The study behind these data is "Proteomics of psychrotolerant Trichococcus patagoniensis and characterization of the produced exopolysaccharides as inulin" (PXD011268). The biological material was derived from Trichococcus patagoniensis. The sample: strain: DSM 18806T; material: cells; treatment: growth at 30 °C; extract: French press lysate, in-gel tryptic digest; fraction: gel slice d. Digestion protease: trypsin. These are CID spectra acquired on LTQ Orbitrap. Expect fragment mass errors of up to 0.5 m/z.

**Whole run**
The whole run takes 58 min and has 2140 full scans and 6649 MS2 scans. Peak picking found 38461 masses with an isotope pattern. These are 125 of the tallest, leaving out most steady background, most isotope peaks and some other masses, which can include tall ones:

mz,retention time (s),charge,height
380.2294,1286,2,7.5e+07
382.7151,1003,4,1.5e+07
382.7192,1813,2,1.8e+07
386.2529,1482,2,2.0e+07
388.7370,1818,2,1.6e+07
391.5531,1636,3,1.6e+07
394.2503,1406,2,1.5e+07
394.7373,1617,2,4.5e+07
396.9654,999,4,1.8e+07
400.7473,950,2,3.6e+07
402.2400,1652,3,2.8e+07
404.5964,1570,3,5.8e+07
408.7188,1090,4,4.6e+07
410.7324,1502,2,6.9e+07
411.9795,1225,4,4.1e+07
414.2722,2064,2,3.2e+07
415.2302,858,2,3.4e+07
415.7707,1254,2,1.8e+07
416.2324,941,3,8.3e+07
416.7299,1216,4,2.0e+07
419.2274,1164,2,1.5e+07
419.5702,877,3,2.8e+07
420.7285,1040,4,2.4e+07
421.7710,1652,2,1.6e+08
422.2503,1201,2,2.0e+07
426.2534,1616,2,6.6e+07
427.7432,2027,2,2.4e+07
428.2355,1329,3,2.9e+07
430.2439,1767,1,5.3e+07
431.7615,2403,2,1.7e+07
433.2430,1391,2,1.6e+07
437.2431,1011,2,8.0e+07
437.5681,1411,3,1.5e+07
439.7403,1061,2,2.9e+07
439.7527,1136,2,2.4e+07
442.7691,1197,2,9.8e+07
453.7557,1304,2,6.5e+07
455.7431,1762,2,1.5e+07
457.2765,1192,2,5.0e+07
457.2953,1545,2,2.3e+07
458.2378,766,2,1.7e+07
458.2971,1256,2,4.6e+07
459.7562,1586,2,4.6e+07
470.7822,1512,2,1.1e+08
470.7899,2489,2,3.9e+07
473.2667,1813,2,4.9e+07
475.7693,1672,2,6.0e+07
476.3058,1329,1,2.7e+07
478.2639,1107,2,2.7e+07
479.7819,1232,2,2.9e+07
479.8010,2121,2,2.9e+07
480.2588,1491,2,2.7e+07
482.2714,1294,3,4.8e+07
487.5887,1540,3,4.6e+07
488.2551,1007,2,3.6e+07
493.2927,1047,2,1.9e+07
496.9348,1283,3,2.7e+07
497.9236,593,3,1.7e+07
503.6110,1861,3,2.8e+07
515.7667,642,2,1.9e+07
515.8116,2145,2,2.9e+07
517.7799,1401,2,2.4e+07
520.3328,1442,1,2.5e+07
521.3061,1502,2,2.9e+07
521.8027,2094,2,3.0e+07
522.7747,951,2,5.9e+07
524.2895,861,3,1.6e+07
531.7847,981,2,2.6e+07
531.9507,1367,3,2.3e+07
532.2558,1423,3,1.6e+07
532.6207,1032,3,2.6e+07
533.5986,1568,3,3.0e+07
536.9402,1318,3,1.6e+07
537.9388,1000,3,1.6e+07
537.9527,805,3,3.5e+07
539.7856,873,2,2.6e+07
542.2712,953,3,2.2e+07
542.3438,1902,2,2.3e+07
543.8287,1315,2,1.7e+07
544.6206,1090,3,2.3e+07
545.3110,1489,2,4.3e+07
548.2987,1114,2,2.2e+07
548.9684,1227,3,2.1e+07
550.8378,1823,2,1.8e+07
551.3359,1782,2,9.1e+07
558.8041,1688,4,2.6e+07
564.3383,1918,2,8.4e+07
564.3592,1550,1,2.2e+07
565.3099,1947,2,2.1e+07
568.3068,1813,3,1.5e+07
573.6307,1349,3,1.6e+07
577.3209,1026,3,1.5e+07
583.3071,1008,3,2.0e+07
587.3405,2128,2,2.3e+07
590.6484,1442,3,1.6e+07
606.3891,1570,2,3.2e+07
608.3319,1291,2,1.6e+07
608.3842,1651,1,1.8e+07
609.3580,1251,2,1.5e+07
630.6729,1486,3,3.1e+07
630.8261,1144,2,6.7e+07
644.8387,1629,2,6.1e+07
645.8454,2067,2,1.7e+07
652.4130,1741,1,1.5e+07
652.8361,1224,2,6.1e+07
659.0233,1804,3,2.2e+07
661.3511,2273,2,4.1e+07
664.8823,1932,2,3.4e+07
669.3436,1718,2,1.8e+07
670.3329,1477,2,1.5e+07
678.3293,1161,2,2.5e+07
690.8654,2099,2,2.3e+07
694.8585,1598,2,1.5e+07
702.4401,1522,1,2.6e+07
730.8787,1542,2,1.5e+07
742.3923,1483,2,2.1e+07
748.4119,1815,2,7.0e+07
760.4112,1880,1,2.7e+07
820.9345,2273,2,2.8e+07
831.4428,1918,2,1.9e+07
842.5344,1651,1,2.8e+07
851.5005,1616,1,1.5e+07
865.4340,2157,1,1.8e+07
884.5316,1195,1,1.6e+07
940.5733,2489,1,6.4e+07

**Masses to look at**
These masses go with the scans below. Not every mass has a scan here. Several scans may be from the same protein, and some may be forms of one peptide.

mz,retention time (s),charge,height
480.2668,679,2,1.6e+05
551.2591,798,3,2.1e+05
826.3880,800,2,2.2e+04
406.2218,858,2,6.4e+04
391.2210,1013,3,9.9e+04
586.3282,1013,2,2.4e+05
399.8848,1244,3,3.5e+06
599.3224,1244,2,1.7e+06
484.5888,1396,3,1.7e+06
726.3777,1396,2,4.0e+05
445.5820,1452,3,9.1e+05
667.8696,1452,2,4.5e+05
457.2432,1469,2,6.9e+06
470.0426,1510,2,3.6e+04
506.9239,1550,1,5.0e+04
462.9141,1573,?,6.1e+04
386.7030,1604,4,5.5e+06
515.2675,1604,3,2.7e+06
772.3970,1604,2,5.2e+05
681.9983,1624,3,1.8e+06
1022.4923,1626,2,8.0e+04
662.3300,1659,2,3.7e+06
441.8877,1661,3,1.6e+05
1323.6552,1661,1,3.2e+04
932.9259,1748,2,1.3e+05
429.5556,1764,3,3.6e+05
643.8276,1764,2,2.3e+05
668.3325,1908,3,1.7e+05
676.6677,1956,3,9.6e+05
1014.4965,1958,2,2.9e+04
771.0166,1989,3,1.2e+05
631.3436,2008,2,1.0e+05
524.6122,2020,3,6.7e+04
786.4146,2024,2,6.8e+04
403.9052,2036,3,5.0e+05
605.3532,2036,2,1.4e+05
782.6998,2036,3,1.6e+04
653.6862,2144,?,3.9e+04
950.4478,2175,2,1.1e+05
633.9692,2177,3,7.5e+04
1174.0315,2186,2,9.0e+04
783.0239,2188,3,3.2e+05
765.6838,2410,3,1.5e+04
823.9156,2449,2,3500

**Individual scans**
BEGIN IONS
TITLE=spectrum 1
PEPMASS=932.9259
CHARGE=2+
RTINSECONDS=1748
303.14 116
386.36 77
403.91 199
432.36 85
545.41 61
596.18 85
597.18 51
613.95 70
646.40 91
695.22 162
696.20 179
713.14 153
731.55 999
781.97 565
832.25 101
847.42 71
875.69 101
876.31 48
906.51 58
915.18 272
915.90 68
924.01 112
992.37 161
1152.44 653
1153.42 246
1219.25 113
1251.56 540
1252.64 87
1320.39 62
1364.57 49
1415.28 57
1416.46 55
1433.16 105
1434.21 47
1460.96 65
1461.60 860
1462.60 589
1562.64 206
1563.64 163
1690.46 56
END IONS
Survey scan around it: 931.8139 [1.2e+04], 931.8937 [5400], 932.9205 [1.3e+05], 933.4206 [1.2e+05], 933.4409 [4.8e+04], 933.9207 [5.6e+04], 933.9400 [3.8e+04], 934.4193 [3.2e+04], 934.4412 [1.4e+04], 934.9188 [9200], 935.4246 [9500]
Match: NGMTPIVC[+57.0215]C[+57.0215]GETLEQR
ID confidence: confident
From: Triosephosphate isomerase (tpiA, A0A2T5IN60)
Fragment annotation:
ion	m/z
y2 or b3	303.14
b4	403.91
y3	432.36
y4	545.41
b6-H2O	596.18
y5	646.40
b7-H2O	695.22
b7-NH3	696.20
b7	713.14
y12^2	731.55
y13^2	781.97
y7	832.25
y14^2	847.42
y15^2	875.69
prec-H2O^2	924.01
y8	992.37
y9	1152.44
y9 M+1	1153.42
b11	1219.25
y10	1251.56
y10 M+1	1252.64
b12	1320.39
y11	1364.57
y12	1461.60
y12 M+1	1462.60
y13 or b14	1562.64
b15	1690.46

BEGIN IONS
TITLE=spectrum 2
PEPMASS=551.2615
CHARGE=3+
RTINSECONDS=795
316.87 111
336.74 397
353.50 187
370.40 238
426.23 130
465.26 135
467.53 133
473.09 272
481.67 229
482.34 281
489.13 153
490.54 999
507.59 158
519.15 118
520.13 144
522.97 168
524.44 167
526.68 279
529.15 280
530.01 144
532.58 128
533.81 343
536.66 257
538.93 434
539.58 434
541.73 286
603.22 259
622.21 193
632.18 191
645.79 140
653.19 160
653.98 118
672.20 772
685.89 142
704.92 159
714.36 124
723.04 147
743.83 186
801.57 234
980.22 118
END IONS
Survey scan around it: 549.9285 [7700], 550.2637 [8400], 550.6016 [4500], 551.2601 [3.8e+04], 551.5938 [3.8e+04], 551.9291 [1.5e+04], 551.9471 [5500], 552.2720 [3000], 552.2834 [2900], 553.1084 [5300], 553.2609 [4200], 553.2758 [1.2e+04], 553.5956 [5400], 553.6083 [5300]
Match: QDHQLTQEPEEAAR
ID confidence: confident
From: Chromosome partition protein Smc (smc, A0A2T5IAD7)
Fragment annotation:
ion	m/z
y6^2	336.74
b7^2	426.23
y8^2	465.26
b8-H2O^2	481.67
b8^2	490.54
b9^2	538.93
b5	622.21
y6	672.20
y12^2	704.92
b8	980.22

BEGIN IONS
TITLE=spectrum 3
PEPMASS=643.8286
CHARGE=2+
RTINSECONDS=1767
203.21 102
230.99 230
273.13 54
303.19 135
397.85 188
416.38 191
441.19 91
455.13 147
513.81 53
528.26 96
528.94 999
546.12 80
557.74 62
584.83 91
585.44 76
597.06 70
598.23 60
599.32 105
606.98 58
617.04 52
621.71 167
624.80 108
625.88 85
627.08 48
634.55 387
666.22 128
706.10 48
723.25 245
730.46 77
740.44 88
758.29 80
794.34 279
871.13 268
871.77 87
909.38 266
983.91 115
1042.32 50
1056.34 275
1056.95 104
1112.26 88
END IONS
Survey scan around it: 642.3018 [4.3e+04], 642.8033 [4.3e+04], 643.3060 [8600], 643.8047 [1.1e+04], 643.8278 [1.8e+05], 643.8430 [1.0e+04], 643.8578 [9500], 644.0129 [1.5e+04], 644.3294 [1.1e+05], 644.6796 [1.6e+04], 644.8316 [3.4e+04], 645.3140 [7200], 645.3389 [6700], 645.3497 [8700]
Match: TEFDAGHILGAR
ID confidence: confident
From: Rhodanese-related sulfurtransferase (C8U37_10719, A0A2T5ILE6)
Fragment annotation:
ion	m/z
b2	230.99
y3	303.19
y8^2	397.85
y4	416.38
y9^2	455.13
y10^2 or y5	528.94
b5-H2O	546.12
prec-H2O^2	634.55
y6	666.22
y7	723.25
b7	758.29
y8	794.34
b8	871.13
y9	909.38
y10	1056.34
b11	1112.26

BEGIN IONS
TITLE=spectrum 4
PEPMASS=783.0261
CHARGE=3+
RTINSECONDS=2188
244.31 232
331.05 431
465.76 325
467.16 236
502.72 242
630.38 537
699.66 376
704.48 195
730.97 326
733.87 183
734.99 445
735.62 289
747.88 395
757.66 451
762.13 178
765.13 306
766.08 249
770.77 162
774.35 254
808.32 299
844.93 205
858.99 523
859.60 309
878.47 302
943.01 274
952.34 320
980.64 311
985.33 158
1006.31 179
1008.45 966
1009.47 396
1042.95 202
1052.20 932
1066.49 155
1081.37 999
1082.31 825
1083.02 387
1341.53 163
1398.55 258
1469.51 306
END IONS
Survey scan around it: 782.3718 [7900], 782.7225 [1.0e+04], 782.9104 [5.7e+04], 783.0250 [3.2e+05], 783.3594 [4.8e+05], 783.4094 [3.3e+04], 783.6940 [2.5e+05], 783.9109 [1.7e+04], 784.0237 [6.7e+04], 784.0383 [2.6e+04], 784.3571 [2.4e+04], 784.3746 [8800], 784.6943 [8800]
Match: VAAQNC[+57.0215]YFEEEGAFTGEISPK
ID confidence: fairly confident
From: Triosephosphate isomerase (tpiA, A0A2T5IN60)
Fragment annotation:
ion	m/z
y2	244.31
y3	331.05
b5-NH3	467.16
y6	630.38
b12^2	699.66
b13^2	734.99
y14-H2O^2 or y14-NH3^2	762.13
y14^2	770.77
b15^2	858.99
y8	878.47
b17^2	952.34
y10	1006.31
b19^2	1052.20
b9-NH3	1066.49
b11	1341.53
b12	1398.55
b13	1469.51

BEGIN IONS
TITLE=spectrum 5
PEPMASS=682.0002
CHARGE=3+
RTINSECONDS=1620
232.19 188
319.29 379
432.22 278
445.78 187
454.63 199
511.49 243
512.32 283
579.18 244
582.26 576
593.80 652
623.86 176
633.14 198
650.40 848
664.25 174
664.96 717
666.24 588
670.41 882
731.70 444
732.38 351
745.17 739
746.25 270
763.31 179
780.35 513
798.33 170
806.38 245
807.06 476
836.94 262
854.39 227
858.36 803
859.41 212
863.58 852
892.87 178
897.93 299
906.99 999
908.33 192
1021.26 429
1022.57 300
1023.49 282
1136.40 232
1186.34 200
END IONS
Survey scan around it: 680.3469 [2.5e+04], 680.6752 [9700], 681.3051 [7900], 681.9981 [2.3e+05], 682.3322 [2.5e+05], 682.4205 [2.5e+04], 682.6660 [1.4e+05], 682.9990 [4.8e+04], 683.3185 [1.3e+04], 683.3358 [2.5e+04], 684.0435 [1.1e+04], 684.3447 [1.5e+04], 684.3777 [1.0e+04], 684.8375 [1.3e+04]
Match: KDQPIYLYDQNSM[+15.9949]LSGR
ID confidence: confident
From: Rhodanese-related sulfurtransferase (C8U37_10719, A0A2T5ILE6)
Fragment annotation:
ion	m/z
y2	232.19
y3	319.29
y4	432.22
y8-H2O^2	445.78
y8^2	454.63
b8^2	511.49
y9^2	512.32
y5	579.18
b5	582.26
y10^2	593.80
b10-H2O^2	623.86
b10^2	633.14
y11^2	650.40
y6	666.24
y12^2	731.70
y7-NH3	763.31
y7	780.35
b13-NH3^2 or b13-H2O^2	798.33
b13^2	807.06
y14^2	836.94
b14-H2O^2	854.39
b7	858.36
b7 M+1	859.41
b14^2	863.58
b15-H2O^2	897.93
b15^2	906.99
y8	908.33
b9	1136.40
y10	1186.34

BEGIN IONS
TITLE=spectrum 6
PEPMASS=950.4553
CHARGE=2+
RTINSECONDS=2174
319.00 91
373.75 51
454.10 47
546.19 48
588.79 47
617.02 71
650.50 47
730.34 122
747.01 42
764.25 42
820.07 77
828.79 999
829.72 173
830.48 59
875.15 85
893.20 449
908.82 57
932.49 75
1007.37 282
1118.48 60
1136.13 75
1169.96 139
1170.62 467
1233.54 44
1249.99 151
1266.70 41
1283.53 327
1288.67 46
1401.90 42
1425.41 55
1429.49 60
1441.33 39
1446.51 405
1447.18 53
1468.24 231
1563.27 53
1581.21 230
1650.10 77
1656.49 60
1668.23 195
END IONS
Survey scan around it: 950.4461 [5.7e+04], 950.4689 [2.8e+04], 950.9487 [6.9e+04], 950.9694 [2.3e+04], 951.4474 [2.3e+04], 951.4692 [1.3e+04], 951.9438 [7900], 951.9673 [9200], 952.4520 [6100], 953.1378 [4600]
Match: DQPIYLYDQNSMLSGR
ID confidence: confident
From: Rhodanese-related sulfurtransferase (C8U37_10719, A0A2T5ILE6)
Fragment annotation:
ion	m/z
y3	319.00
b4	454.10
y5-NH3	546.19
b5	617.02
b6	730.34
y7	764.25
y14^2	828.79
b7-H2O or y8-NH3	875.15
b7	893.20
y9	1007.37
b9-H2O	1118.48
b9	1136.13
y10	1170.62
b10-NH3	1233.54
y11	1283.53
y12-NH3	1429.49
y12	1446.51
b12	1468.24
y14	1656.49

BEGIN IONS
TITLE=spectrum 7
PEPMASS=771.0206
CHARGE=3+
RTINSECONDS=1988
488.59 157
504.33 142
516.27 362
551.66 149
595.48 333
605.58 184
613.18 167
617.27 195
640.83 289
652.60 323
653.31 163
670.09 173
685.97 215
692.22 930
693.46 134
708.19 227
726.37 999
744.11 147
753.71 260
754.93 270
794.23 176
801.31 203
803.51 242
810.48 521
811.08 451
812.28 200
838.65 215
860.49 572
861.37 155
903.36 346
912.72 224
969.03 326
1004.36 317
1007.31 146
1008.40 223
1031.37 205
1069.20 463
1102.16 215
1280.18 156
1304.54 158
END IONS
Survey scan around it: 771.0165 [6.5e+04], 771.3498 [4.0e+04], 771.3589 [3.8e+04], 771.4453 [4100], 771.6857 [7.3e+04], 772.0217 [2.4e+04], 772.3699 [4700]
Match: SDKDVM[+15.9949]PELASDFGDAELAER
ID confidence: confident
From: HAD superfamily hydrolase (TIGR01509 family)/HAD superfamily hydrolase (TIGR01549 family) (C8U37_101150, A0A2T5IR54)
Fragment annotation:
ion	m/z
y9^2	504.33
b9^2	516.27
b10^2	551.66
b11^2	595.48
y11^2	605.58
y5	617.27
y12^2	640.83
b12^2	652.60
b6	692.22
b13^2	726.37
b14^2	754.93
y15-H2O^2	801.31
y7 or b15-H2O^2	803.51
y15^2	810.48
y8	860.49
y8 M+1	861.37
b17-H2O^2	903.36
b17^2	912.72
b18^2	969.03
b19^2	1004.36
y9	1007.31
b9	1031.37
b20^2	1069.20
b12	1304.54

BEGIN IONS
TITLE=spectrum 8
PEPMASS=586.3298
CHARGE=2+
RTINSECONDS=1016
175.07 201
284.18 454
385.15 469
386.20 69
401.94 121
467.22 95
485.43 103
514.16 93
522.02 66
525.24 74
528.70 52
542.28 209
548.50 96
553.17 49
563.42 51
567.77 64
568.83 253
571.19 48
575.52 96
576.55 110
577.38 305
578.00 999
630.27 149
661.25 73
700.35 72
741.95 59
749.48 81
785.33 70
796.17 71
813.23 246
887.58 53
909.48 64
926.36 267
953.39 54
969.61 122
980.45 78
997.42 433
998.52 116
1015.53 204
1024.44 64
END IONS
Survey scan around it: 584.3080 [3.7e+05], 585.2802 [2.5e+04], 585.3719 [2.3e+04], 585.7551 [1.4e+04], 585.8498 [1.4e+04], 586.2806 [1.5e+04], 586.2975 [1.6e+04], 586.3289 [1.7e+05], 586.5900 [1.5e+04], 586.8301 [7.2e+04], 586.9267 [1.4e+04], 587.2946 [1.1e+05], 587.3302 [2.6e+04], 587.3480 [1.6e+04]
Match: RQQEASLLAR
ID confidence: confident
From: Chromosome partition protein Smc (smc, A0A2T5IAD7)
Fragment annotation:
ion	m/z
y1	175.07
a3	385.15
a4	514.16
b4-NH3	525.24
b4	542.28
prec-H2O^2	577.38
y6	630.27
b6	700.35
a7	785.33
b7-NH3	796.17
b7	813.23
y8	887.58
b8-NH3	909.48
b8	926.36
b9-NH3	980.45
b9	997.42
b9 M+1	998.52
y9	1015.53

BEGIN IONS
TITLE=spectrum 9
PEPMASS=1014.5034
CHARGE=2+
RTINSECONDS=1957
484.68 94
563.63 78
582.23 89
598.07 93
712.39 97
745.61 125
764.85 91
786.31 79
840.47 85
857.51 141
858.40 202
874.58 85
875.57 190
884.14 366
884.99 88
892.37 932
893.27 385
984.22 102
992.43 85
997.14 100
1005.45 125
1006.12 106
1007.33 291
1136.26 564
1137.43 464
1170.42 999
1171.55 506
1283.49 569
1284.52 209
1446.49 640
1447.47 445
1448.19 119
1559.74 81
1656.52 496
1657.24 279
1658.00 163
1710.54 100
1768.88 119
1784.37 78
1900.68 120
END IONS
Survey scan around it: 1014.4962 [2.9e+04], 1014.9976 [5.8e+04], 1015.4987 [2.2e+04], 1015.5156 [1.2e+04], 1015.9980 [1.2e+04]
Against scan 5, this peptide measures about 15.99 Da lighter. The peaks in common include that scan's b5, b7 and b9. Shifted by that mass: that scan's y8 to 892.37, y10 to 1170.42.
Match: KDQPIYLYDQNSMLSGR
ID confidence: confident
From: Rhodanese-related sulfurtransferase (C8U37_10719, A0A2T5ILE6)
Fragment annotation:
ion	m/z
b5	582.23
b7-H2O	840.47
b7	858.40
y8	892.37
y8 M+1	893.27
prec-H2O^2	1005.45
y9	1007.33
b9	1136.26
b9 M+1	1137.43
y10	1170.42
y10 M+1	1171.55
y11	1283.49
y11 M+1	1284.52
y12	1446.49
y12 M+1	1447.47
y13	1559.74
y14	1656.52

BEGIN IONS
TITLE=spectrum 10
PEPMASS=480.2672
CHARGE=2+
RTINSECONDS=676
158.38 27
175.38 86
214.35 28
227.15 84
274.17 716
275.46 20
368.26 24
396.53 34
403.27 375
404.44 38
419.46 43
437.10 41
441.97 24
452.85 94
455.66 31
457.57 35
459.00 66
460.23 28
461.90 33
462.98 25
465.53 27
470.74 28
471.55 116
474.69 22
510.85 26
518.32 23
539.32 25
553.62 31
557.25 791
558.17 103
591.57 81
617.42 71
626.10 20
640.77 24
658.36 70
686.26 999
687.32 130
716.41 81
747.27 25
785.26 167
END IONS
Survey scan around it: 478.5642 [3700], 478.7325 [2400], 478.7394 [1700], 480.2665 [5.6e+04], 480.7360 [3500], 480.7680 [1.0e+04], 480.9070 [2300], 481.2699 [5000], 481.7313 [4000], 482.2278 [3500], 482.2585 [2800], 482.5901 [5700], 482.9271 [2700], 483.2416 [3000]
Match: SRVVDEVR
ID confidence: confident
From: Ribosome maturation factor RimP (rimP, A0A2T5IKB1)
Fragment annotation:
ion	m/z
y1	175.38
b2-NH3	227.15
y2	274.17
y3	403.27
y3 M+1	404.44
prec-H2O^2	471.55
y4	518.32
b5-H2O	539.32
b5	557.25
b5 M+1	558.17
y5	617.42
a6	658.36
b6	686.26
b6 M+1	687.32
y6	716.41
b7	785.26

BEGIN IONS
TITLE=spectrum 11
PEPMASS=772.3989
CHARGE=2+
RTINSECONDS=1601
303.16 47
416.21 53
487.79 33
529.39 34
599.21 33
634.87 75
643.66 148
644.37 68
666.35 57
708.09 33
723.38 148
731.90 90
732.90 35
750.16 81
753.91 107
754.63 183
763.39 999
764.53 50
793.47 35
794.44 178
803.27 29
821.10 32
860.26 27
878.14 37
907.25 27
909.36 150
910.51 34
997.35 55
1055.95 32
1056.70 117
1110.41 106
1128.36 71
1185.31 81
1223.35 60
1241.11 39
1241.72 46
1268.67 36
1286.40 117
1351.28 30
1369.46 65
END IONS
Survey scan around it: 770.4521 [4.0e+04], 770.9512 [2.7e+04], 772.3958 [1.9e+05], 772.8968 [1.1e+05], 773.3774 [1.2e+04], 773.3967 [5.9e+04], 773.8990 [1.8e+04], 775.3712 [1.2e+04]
Relative to scan 3, the neutral mass is about 257.14 Da heavier. The peaks in common include scan 3's y3, y4, y6, y7, y8, y9 and y10. Shifted by that mass: scan 3's b8 to 1128.36 (b10 here), b11 to 1369.46 (b13 here).
Match: EKTEFDAGHILGAR
ID confidence: confident
From: Rhodanese-related sulfurtransferase (C8U37_10719, A0A2T5ILE6)
Fragment annotation:
ion	m/z
y3	303.16
y4	416.21
y5	529.39
y12^2	643.66
y6	666.35
y13^2	708.09
y7	723.38
b6	750.16
prec-H2O^2	763.39
y8	794.44
b7-H2O	803.27
b7	821.10
b8-H2O	860.26
b8	878.14
y9	909.36
y9 M+1	910.51
b9-H2O	997.35
y10	1056.70
b10-H2O	1110.41
b10	1128.36
y11	1185.31
b11	1241.72
y12-H2O	1268.67
y12	1286.40
b13	1369.46

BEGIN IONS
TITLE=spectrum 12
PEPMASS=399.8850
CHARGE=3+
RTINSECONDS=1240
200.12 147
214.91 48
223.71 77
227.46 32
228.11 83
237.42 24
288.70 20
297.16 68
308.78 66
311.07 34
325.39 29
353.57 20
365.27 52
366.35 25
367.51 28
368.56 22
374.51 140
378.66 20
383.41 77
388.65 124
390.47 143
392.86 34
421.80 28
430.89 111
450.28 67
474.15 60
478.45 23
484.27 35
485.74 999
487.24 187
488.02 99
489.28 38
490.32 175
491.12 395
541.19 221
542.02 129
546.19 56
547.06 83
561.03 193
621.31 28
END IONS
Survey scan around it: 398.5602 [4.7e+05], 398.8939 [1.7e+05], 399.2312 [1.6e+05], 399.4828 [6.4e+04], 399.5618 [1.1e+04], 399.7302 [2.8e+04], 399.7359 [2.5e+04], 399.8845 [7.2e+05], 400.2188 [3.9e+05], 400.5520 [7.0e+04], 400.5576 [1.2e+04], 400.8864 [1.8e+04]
Match: NIAYSAFKQR
ID confidence: confident
From: Rhodanese-related sulfurtransferase (C8U37_10719, A0A2T5ILE6)
Fragment annotation:
ion	m/z
a2	200.12
b2	228.11
y5^2	325.39
y7^2	450.28
y8^2	485.74

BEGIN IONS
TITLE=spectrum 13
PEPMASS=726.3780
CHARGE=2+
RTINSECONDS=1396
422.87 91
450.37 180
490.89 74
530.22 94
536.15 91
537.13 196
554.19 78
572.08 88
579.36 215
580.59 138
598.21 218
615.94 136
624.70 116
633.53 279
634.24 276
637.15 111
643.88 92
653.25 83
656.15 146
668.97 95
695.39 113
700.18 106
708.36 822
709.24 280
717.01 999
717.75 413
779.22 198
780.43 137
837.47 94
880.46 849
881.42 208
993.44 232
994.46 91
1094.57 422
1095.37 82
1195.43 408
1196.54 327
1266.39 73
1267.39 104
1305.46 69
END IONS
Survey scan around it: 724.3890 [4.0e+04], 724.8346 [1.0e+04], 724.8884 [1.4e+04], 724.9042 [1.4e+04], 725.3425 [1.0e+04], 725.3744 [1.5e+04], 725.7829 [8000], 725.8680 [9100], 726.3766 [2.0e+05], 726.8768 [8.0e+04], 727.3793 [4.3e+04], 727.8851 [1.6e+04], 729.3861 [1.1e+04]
Match: NAATTLTAEEFRK
ID confidence: confident
From: Rhodanese-related sulfurtransferase (C8U37_10719, A0A2T5ILE6)
Fragment annotation:
ion	m/z
y3	450.37
b6-H2O	554.19
b6	572.08
y4	579.36
y5	708.36
y5 M+1	709.24
prec-H2O^2	717.01
y6	779.22
y7	880.46
y7 M+1	881.42
y8	993.44
y8 M+1	994.46
y9	1094.57
y9 M+1	1095.37
y10	1195.43
y10 M+1	1196.54
y11	1266.39
b12	1305.46

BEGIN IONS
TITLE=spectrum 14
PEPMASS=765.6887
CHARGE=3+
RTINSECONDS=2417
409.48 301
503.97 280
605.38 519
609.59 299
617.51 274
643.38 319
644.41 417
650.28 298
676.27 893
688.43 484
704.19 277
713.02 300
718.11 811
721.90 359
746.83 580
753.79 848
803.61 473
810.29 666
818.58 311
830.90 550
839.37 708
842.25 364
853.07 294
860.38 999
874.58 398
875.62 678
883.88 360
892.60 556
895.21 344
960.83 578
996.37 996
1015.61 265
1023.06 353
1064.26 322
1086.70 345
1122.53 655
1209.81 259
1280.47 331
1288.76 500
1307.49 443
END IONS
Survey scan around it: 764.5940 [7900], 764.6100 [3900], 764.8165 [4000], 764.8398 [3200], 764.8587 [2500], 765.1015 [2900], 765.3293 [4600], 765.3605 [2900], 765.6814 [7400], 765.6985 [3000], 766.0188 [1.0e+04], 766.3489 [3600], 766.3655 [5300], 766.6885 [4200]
Compared with scan 7, the neutral mass is about 16.00 Da lighter. The peaks in common include scan 7's y5, y8, y11^2 and y15^2. Moved by the same mass, divided by the ion's charge: scan 7's b6 to 676.27, b9 to 1015.61, b12 to 1288.76, b14^2 to 746.83, b18^2 to 960.83.
Match: SDKDVMPELASDFGDAELAER
ID confidence: confident
From: HAD superfamily hydrolase (TIGR01509 family)/HAD superfamily hydrolase (TIGR01549 family) (C8U37_101150, A0A2T5IR54)
Fragment annotation:
ion	m/z
y11^2	605.38
y5	617.51
b6	676.27
y6	688.43
b14^2	746.83
y7	803.61
y15^2	810.29
y8	860.38
b18^2	960.83
b19^2	996.37
b9	1015.61
b10	1086.70
y10	1122.53
y11	1209.81
y12	1280.47
b12	1288.76

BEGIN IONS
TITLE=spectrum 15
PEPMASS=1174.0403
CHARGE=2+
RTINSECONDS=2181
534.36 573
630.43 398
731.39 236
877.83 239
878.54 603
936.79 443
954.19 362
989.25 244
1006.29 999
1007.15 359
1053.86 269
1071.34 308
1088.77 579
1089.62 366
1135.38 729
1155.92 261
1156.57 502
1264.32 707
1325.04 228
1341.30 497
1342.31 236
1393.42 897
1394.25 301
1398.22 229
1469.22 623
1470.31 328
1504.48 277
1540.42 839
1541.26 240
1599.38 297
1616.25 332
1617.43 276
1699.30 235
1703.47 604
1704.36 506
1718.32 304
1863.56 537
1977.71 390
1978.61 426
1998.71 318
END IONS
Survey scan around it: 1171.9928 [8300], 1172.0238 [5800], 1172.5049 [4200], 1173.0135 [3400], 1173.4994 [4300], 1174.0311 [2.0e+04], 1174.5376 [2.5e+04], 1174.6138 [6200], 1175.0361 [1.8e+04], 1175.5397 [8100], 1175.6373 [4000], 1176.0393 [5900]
The same neutral mass as scan 4, in a different charge state and at about the same time. Recurring here: scan 4's b11, b12, b13, y8 and y10.
Match: VAAQNC[+57.0215]YFEEEGAFTGEISPK
ID confidence: confident
From: Triosephosphate isomerase (tpiA, A0A2T5IN60)
Fragment annotation:
ion	m/z
y7	731.39
y8	878.54
b8	954.19
y17^2 or y10-NH3	989.25
y10	1006.29
y10 M+1	1007.15
y18^2	1053.86
y19^2	1088.77
y11	1135.38
y12	1264.32
b11	1341.30
b11 M+1	1342.31
y13	1393.42
y13 M+1	1394.25
b12	1398.22
b13	1469.22
b13 M+1	1470.31
y14	1540.42
y14 M+1	1541.26
b14-NH3	1599.38
b14	1616.25
b14 M+1	1617.43
b15-H2O	1699.30
y15	1703.47
y15 M+1	1704.36
y16	1863.56
y17	1977.71
y17 M+1	1978.61
b18-H2O	1998.71

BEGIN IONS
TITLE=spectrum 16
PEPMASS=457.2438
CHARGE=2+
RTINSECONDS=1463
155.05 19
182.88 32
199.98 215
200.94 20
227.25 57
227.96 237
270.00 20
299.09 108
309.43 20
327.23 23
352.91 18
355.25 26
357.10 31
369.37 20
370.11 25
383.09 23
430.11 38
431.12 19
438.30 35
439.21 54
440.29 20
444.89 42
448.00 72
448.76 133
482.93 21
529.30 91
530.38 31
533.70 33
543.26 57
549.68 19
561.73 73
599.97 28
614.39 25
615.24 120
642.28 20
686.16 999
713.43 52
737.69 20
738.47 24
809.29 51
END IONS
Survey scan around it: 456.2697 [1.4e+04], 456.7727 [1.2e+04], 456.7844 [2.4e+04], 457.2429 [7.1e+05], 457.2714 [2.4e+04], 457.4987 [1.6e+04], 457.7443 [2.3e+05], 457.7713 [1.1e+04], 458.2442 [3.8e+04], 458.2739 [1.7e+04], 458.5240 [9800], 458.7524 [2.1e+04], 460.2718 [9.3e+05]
Match: NIAYSAFK
ID confidence: leaning
From: Rhodanese-related sulfurtransferase (C8U37_10719, A0A2T5ILE6), if the peptide is right
Fragment annotation:
ion	m/z
a2	199.98
b2	227.96
b3	299.09
y5	615.24
y6	686.16

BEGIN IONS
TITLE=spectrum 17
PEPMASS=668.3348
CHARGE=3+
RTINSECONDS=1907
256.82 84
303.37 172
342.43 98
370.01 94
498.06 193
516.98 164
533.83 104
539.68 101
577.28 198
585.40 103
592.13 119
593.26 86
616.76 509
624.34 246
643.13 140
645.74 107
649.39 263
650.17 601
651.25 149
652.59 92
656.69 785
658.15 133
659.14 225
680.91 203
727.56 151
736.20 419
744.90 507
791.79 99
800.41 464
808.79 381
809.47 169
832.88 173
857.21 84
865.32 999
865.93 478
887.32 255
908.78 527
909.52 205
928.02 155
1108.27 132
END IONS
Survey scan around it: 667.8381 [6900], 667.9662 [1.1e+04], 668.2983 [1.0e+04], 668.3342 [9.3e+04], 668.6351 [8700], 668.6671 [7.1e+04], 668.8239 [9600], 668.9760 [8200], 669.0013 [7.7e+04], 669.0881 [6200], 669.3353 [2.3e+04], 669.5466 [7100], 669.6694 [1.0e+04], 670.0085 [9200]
Match: WSLQQQSLQEELDDKR
ID confidence: confident
From: Chromosome partition protein Smc (smc, A0A2T5IAD7)
Fragment annotation:
ion	m/z
y2	303.37
y8^2	516.98
y13^3	539.68
y10^2	616.76
b5	643.13
y11^2	680.91
b12^2	736.20
y12^2	744.90
y13^2	808.79
y14^2	865.32
y7-NH3	887.32
y15^2	908.78

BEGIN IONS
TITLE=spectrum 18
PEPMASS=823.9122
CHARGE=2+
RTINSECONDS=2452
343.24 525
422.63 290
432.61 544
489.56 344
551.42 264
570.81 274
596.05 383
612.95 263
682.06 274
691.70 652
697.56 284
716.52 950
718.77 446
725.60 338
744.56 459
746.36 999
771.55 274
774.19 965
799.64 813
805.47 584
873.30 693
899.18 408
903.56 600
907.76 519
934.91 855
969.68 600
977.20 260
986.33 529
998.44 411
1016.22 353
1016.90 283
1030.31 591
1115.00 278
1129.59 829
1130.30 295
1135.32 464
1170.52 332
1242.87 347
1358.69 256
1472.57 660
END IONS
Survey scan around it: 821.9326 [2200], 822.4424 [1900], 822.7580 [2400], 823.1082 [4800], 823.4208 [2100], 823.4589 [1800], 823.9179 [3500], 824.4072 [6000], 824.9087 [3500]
Match: EDC[+57.0215]LILEDSLNGIR
ID confidence: fairly confident
From: HAD superfamily hydrolase (TIGR01509 family)/HAD superfamily hydrolase (TIGR01549 family) (C8U37_101150, A0A2T5IR54)
Fragment annotation:
ion	m/z
y11-H2O^2 or b5-H2O	612.95
y7	774.19
b7	873.30
y8	903.56
y9	1016.22
y10	1129.59
b10-H2O	1170.52
y11	1242.87
b13	1472.57

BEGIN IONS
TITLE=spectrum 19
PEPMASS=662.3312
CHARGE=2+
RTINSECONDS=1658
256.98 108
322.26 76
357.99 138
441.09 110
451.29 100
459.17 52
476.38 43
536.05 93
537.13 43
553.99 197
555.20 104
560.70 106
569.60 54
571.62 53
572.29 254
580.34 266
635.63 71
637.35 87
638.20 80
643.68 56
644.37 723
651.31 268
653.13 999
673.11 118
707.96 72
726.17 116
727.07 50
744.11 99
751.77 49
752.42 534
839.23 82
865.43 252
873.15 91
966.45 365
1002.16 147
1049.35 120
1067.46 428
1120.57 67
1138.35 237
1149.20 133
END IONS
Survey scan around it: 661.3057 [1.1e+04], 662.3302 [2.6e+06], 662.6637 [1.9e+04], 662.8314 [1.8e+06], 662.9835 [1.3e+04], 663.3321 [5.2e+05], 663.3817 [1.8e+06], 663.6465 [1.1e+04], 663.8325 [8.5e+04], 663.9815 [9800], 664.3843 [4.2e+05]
Compared with scan 13, the neutral mass is about 128.09 Da lighter. Recurring here: scan 13's b6. Shifted by that mass: that scan's y3 to 322.26 (y2 here), y4 to 451.29 (y3 here), y5 to 580.34 (y4 here), y6 to 651.31 (y5 here), y7 to 752.42 (y6 here).
Match: NAATTLTAEEFR
ID confidence: confident
From: Rhodanese-related sulfurtransferase (C8U37_10719, A0A2T5ILE6)
Fragment annotation:
ion	m/z
b3	256.98
y2	322.26
b4	357.99
b5-H2O	441.09
y3	451.29
b5	459.17
y10-H2O^2	560.70
y10^2	569.60
b6	572.29
y4	580.34
y5	651.31
prec-H2O^2	653.13
b7	673.11
b8-H2O	726.17
b8-H2O M+1	727.07
b8	744.11
y6	752.42
y7	865.43
b9	873.15
y8	966.45
b10	1002.16
y9-H2O	1049.35
y9	1067.46
y10-H2O	1120.57
y10	1138.35
b11	1149.20

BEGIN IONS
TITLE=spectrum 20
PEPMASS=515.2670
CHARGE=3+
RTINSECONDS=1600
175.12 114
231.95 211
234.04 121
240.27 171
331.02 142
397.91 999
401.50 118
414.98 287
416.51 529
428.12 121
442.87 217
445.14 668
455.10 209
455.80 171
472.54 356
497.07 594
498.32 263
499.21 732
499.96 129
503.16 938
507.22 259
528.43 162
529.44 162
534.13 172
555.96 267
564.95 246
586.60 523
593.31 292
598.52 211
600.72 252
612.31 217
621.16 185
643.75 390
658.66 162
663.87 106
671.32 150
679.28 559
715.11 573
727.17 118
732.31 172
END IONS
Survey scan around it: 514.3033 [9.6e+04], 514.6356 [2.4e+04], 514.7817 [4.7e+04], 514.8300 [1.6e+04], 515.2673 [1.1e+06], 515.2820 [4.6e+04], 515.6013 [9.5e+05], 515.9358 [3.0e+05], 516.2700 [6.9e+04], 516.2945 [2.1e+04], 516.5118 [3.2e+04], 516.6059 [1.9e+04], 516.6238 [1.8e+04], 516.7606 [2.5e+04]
The same neutral mass as scan 11, in a different charge state and at about the same time. Shared peaks include scan 11's y4, y5 and y12^2.
Match: EKTEFDAGHILGAR
ID confidence: confident
From: Rhodanese-related sulfurtransferase (C8U37_10719, A0A2T5ILE6)
Fragment annotation:
ion	m/z
y1	175.12
y8^2	397.91
y4	416.51
y9^2	455.10
y13^3	472.54
b9-H2O^2	499.21
y5	529.44
b10-H2O^2	555.96
b10^2	564.95
y11^2	593.31
b11-H2O^2	612.31
y12^2	643.75
b6-H2O	732.31

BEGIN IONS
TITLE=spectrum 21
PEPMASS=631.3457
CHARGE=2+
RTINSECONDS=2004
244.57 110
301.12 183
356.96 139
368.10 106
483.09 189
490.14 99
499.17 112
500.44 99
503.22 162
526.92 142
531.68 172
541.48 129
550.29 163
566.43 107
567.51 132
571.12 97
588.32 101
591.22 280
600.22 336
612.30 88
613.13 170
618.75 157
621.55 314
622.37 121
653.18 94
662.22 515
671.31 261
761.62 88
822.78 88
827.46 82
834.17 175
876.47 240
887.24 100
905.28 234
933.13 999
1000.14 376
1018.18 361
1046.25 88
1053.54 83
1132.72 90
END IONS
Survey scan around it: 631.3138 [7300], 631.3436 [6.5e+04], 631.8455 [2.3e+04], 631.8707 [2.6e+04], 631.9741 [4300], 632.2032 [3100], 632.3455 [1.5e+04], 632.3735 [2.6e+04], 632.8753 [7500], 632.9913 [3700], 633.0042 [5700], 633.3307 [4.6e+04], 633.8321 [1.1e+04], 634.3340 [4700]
Match: TGGLGDVAYALPK
ID confidence: confident
From: Glycogen synthase (glgA, A0A2T5IN53)
Fragment annotation:
ion	m/z
a4	301.12
y3	356.96
b5-H2O	368.10
b6-H2O	483.09
y5	591.22
b7	600.22
b8-H2O	653.18
y6	662.22
b8	671.31
b9	834.17
y8	876.47
b10-H2O	887.24
b10	905.28
y9	933.13
b11	1018.18
y10	1046.25

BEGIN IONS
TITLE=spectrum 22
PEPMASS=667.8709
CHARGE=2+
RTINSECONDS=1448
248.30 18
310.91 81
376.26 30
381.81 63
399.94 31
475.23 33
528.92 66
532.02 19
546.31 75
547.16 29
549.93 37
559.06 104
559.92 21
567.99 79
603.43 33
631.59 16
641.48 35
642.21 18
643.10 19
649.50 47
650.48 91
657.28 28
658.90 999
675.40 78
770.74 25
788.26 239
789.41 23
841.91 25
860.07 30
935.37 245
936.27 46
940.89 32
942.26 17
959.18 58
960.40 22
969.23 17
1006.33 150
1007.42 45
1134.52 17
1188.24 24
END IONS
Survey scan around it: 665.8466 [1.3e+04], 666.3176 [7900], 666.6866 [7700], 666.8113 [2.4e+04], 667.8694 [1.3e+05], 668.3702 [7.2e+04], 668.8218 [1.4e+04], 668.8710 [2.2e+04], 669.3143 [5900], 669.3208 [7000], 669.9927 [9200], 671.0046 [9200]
Match: EAQAFIEAVKTK
ID confidence: confident
From: Triosephosphate isomerase (tpiA, A0A2T5IN60)
Fragment annotation:
ion	m/z
b3-H2O	310.91
y3	376.26
b4-H2O	381.81
b4	399.94
y4	475.23
y5	546.31
y10-H2O^2 or y10-NH3^2	559.06
y11^2	603.43
b6-H2O	642.21
b6-NH3	643.10
y6-H2O	657.28
prec-H2O^2	658.90
y6	675.40
y7	788.26
y7 M+1	789.41
b8	860.07
y8	935.37
y8 M+1	936.27
b9-NH3	942.26
b9	959.18
y9	1006.33
y9 M+1	1007.42

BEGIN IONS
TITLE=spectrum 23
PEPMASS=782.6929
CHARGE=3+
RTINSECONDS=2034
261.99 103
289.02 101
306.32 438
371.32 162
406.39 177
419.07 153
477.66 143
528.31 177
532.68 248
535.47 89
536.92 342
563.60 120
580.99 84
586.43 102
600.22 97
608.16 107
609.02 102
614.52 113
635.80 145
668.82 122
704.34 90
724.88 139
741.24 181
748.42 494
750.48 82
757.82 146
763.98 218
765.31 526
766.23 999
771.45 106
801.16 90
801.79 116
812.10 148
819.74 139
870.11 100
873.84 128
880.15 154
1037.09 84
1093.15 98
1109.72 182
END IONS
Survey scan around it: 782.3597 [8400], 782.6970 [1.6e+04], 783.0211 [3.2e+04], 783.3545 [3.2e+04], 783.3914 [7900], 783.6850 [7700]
Match: not identified

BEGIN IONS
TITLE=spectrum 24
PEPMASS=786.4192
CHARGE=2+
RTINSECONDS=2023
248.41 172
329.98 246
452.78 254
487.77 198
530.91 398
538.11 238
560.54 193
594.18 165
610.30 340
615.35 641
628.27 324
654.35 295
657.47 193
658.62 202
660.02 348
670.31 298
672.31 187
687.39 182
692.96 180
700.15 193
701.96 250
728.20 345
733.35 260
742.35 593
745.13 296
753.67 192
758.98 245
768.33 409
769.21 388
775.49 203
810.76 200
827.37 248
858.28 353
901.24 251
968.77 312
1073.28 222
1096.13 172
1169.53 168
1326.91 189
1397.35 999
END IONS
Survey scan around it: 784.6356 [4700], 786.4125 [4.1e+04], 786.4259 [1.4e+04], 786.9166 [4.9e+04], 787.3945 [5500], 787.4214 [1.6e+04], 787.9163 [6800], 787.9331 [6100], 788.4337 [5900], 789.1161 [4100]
Match: MAAEENVLVQQIAR
ID confidence: confident
From: Type IV pilus assembly protein PilO (C8U37_102111, A0A2T5IQA6)
Fragment annotation:
ion	m/z
y5	615.35
b6-H2O	628.27
b7-NH3	728.20
b7	745.13
y7	827.37
b8	858.28
y10	1169.53
b13	1397.35

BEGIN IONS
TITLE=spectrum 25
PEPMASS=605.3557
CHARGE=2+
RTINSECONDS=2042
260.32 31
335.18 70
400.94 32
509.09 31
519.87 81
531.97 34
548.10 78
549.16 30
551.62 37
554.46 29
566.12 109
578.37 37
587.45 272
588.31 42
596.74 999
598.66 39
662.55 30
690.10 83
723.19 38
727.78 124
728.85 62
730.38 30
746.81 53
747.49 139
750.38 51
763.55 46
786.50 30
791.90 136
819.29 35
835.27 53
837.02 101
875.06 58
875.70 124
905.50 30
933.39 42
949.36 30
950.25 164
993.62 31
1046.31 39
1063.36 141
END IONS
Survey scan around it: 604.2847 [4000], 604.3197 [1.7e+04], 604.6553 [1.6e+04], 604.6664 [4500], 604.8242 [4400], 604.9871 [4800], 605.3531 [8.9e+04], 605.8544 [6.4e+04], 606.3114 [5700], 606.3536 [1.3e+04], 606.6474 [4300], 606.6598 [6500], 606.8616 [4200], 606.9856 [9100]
Match: NGYKNIFILK
ID confidence: confident
From: Rhodanese-related sulfurtransferase (C8U37_10719, A0A2T5ILE6)
Fragment annotation:
ion	m/z
y8^2 or y4	519.87
y9^2	548.10
b6	690.10
y6-NH3	730.38
y6	747.49
b7-H2O	819.29
b7	837.02
b8-NH3	933.39
b8	950.25
b9-NH3	1046.31
b9	1063.36

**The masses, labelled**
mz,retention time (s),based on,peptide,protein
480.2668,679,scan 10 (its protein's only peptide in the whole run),SRVVDEVR,rimP (rests on one peptide)
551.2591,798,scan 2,QDHQLTQEPEEAAR,smc
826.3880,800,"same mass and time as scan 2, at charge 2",QDHQLTQEPEEAAR,smc
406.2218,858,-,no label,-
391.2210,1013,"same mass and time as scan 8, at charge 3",RQQEASLLAR,smc
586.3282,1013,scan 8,RQQEASLLAR,smc
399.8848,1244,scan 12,NIAYSAFKQR,Rhodanese-related sulfurtransferase (A0A2T5ILE6)
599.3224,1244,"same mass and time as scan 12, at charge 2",NIAYSAFKQR,Rhodanese-related sulfurtransferase (A0A2T5ILE6)
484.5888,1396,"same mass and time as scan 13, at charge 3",NAATTLTAEEFRK,Rhodanese-related sulfurtransferase (A0A2T5ILE6)
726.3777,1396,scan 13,NAATTLTAEEFRK,Rhodanese-related sulfurtransferase (A0A2T5ILE6)
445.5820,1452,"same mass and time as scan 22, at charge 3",EAQAFIEAVKTK,tpiA
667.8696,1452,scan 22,EAQAFIEAVKTK,tpiA
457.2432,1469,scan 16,NIAYSAFK (uncertain),"Rhodanese-related sulfurtransferase (A0A2T5ILE6), if the peptide is right"
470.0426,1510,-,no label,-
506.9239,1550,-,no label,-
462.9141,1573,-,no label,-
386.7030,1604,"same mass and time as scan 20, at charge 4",EKTEFDAGHILGAR,Rhodanese-related sulfurtransferase (A0A2T5ILE6)
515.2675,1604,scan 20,EKTEFDAGHILGAR,Rhodanese-related sulfurtransferase (A0A2T5ILE6)
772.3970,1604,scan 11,EKTEFDAGHILGAR,Rhodanese-related sulfurtransferase (A0A2T5ILE6)
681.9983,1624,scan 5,KDQPIYLYDQNSM[+15.9949]LSGR,Rhodanese-related sulfurtransferase (A0A2T5ILE6)
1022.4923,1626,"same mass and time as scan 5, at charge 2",KDQPIYLYDQNSM[+15.9949]LSGR,Rhodanese-related sulfurtransferase (A0A2T5ILE6)
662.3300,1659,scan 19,NAATTLTAEEFR,Rhodanese-related sulfurtransferase (A0A2T5ILE6)
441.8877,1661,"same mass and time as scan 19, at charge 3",NAATTLTAEEFR,Rhodanese-related sulfurtransferase (A0A2T5ILE6)
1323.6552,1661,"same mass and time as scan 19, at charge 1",NAATTLTAEEFR,Rhodanese-related sulfurtransferase (A0A2T5ILE6)
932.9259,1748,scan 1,NGMTPIVC[+57.0215]C[+57.0215]GETLEQR,tpiA
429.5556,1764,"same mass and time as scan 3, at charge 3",TEFDAGHILGAR,Rhodanese-related sulfurtransferase (A0A2T5ILE6)
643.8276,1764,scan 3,TEFDAGHILGAR,Rhodanese-related sulfurtransferase (A0A2T5ILE6)
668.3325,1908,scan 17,WSLQQQSLQEELDDKR,smc
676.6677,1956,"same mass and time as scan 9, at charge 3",KDQPIYLYDQNSMLSGR,Rhodanese-related sulfurtransferase (A0A2T5ILE6)
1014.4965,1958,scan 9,KDQPIYLYDQNSMLSGR,Rhodanese-related sulfurtransferase (A0A2T5ILE6)
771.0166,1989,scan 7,SDKDVM[+15.9949]PELASDFGDAELAER,HAD superfamily hydrolase (TIGR01509 family)/HAD superfamily hydrolase (TIGR01549 family) (A0A2T5IR54)
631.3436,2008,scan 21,TGGLGDVAYALPK,glgA
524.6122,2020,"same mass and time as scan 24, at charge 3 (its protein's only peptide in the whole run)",MAAEENVLVQQIAR,Type IV pilus assembly protein PilO (A0A2T5IQA6) (rests on one peptide)
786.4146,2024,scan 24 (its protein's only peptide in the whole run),MAAEENVLVQQIAR,Type IV pilus assembly protein PilO (A0A2T5IQA6) (rests on one peptide)
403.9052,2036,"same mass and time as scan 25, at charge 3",NGYKNIFILK,Rhodanese-related sulfurtransferase (A0A2T5ILE6)
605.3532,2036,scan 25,NGYKNIFILK,Rhodanese-related sulfurtransferase (A0A2T5ILE6)
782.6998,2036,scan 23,no label,-
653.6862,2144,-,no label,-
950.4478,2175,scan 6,DQPIYLYDQNSMLSGR,Rhodanese-related sulfurtransferase (A0A2T5ILE6)
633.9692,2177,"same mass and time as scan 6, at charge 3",DQPIYLYDQNSMLSGR,Rhodanese-related sulfurtransferase (A0A2T5ILE6)
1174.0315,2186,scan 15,VAAQNC[+57.0215]YFEEEGAFTGEISPK,tpiA
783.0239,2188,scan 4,VAAQNC[+57.0215]YFEEEGAFTGEISPK,tpiA
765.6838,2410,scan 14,SDKDVMPELASDFGDAELAER,HAD superfamily hydrolase (TIGR01509 family)/HAD superfamily hydrolase (TIGR01549 family) (A0A2T5IR54)
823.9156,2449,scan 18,EDC[+57.0215]LILEDSLNGIR,HAD superfamily hydrolase (TIGR01509 family)/HAD superfamily hydrolase (TIGR01549 family) (A0A2T5IR54)

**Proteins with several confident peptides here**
- Scans 1, 4, 15 and 22: 3 peptides of Triosephosphate isomerase (tpiA, A0A2T5IN60). These scans cover residues 18-29, 61-81 and 119-134 of its 251 residues.
- Scans 2, 8 and 17: 3 peptides of Chromosome partition protein Smc (smc, A0A2T5IAD7). These scans cover residues 667-676, 704-719 and 959-972 of its 1186 residues.
- Scans 3, 5, 6, 9, 11, 12, 13, 19, 20 and 25: 8 peptides of Rhodanese-related sulfurtransferase (C8U37_10719, A0A2T5ILE6). These scans cover residues 33-45, 57-80, 86-102 and 110-119 of its 133 residues. Scan 16 may belong here too.
- Scans 7, 14 and 18: 2 peptides of HAD superfamily hydrolase (TIGR01509 family)/HAD superfamily hydrolase (TIGR01549 family) (C8U37_101150, A0A2T5IR54). These scans cover residues 50-70 and 163-176 of its 219 residues.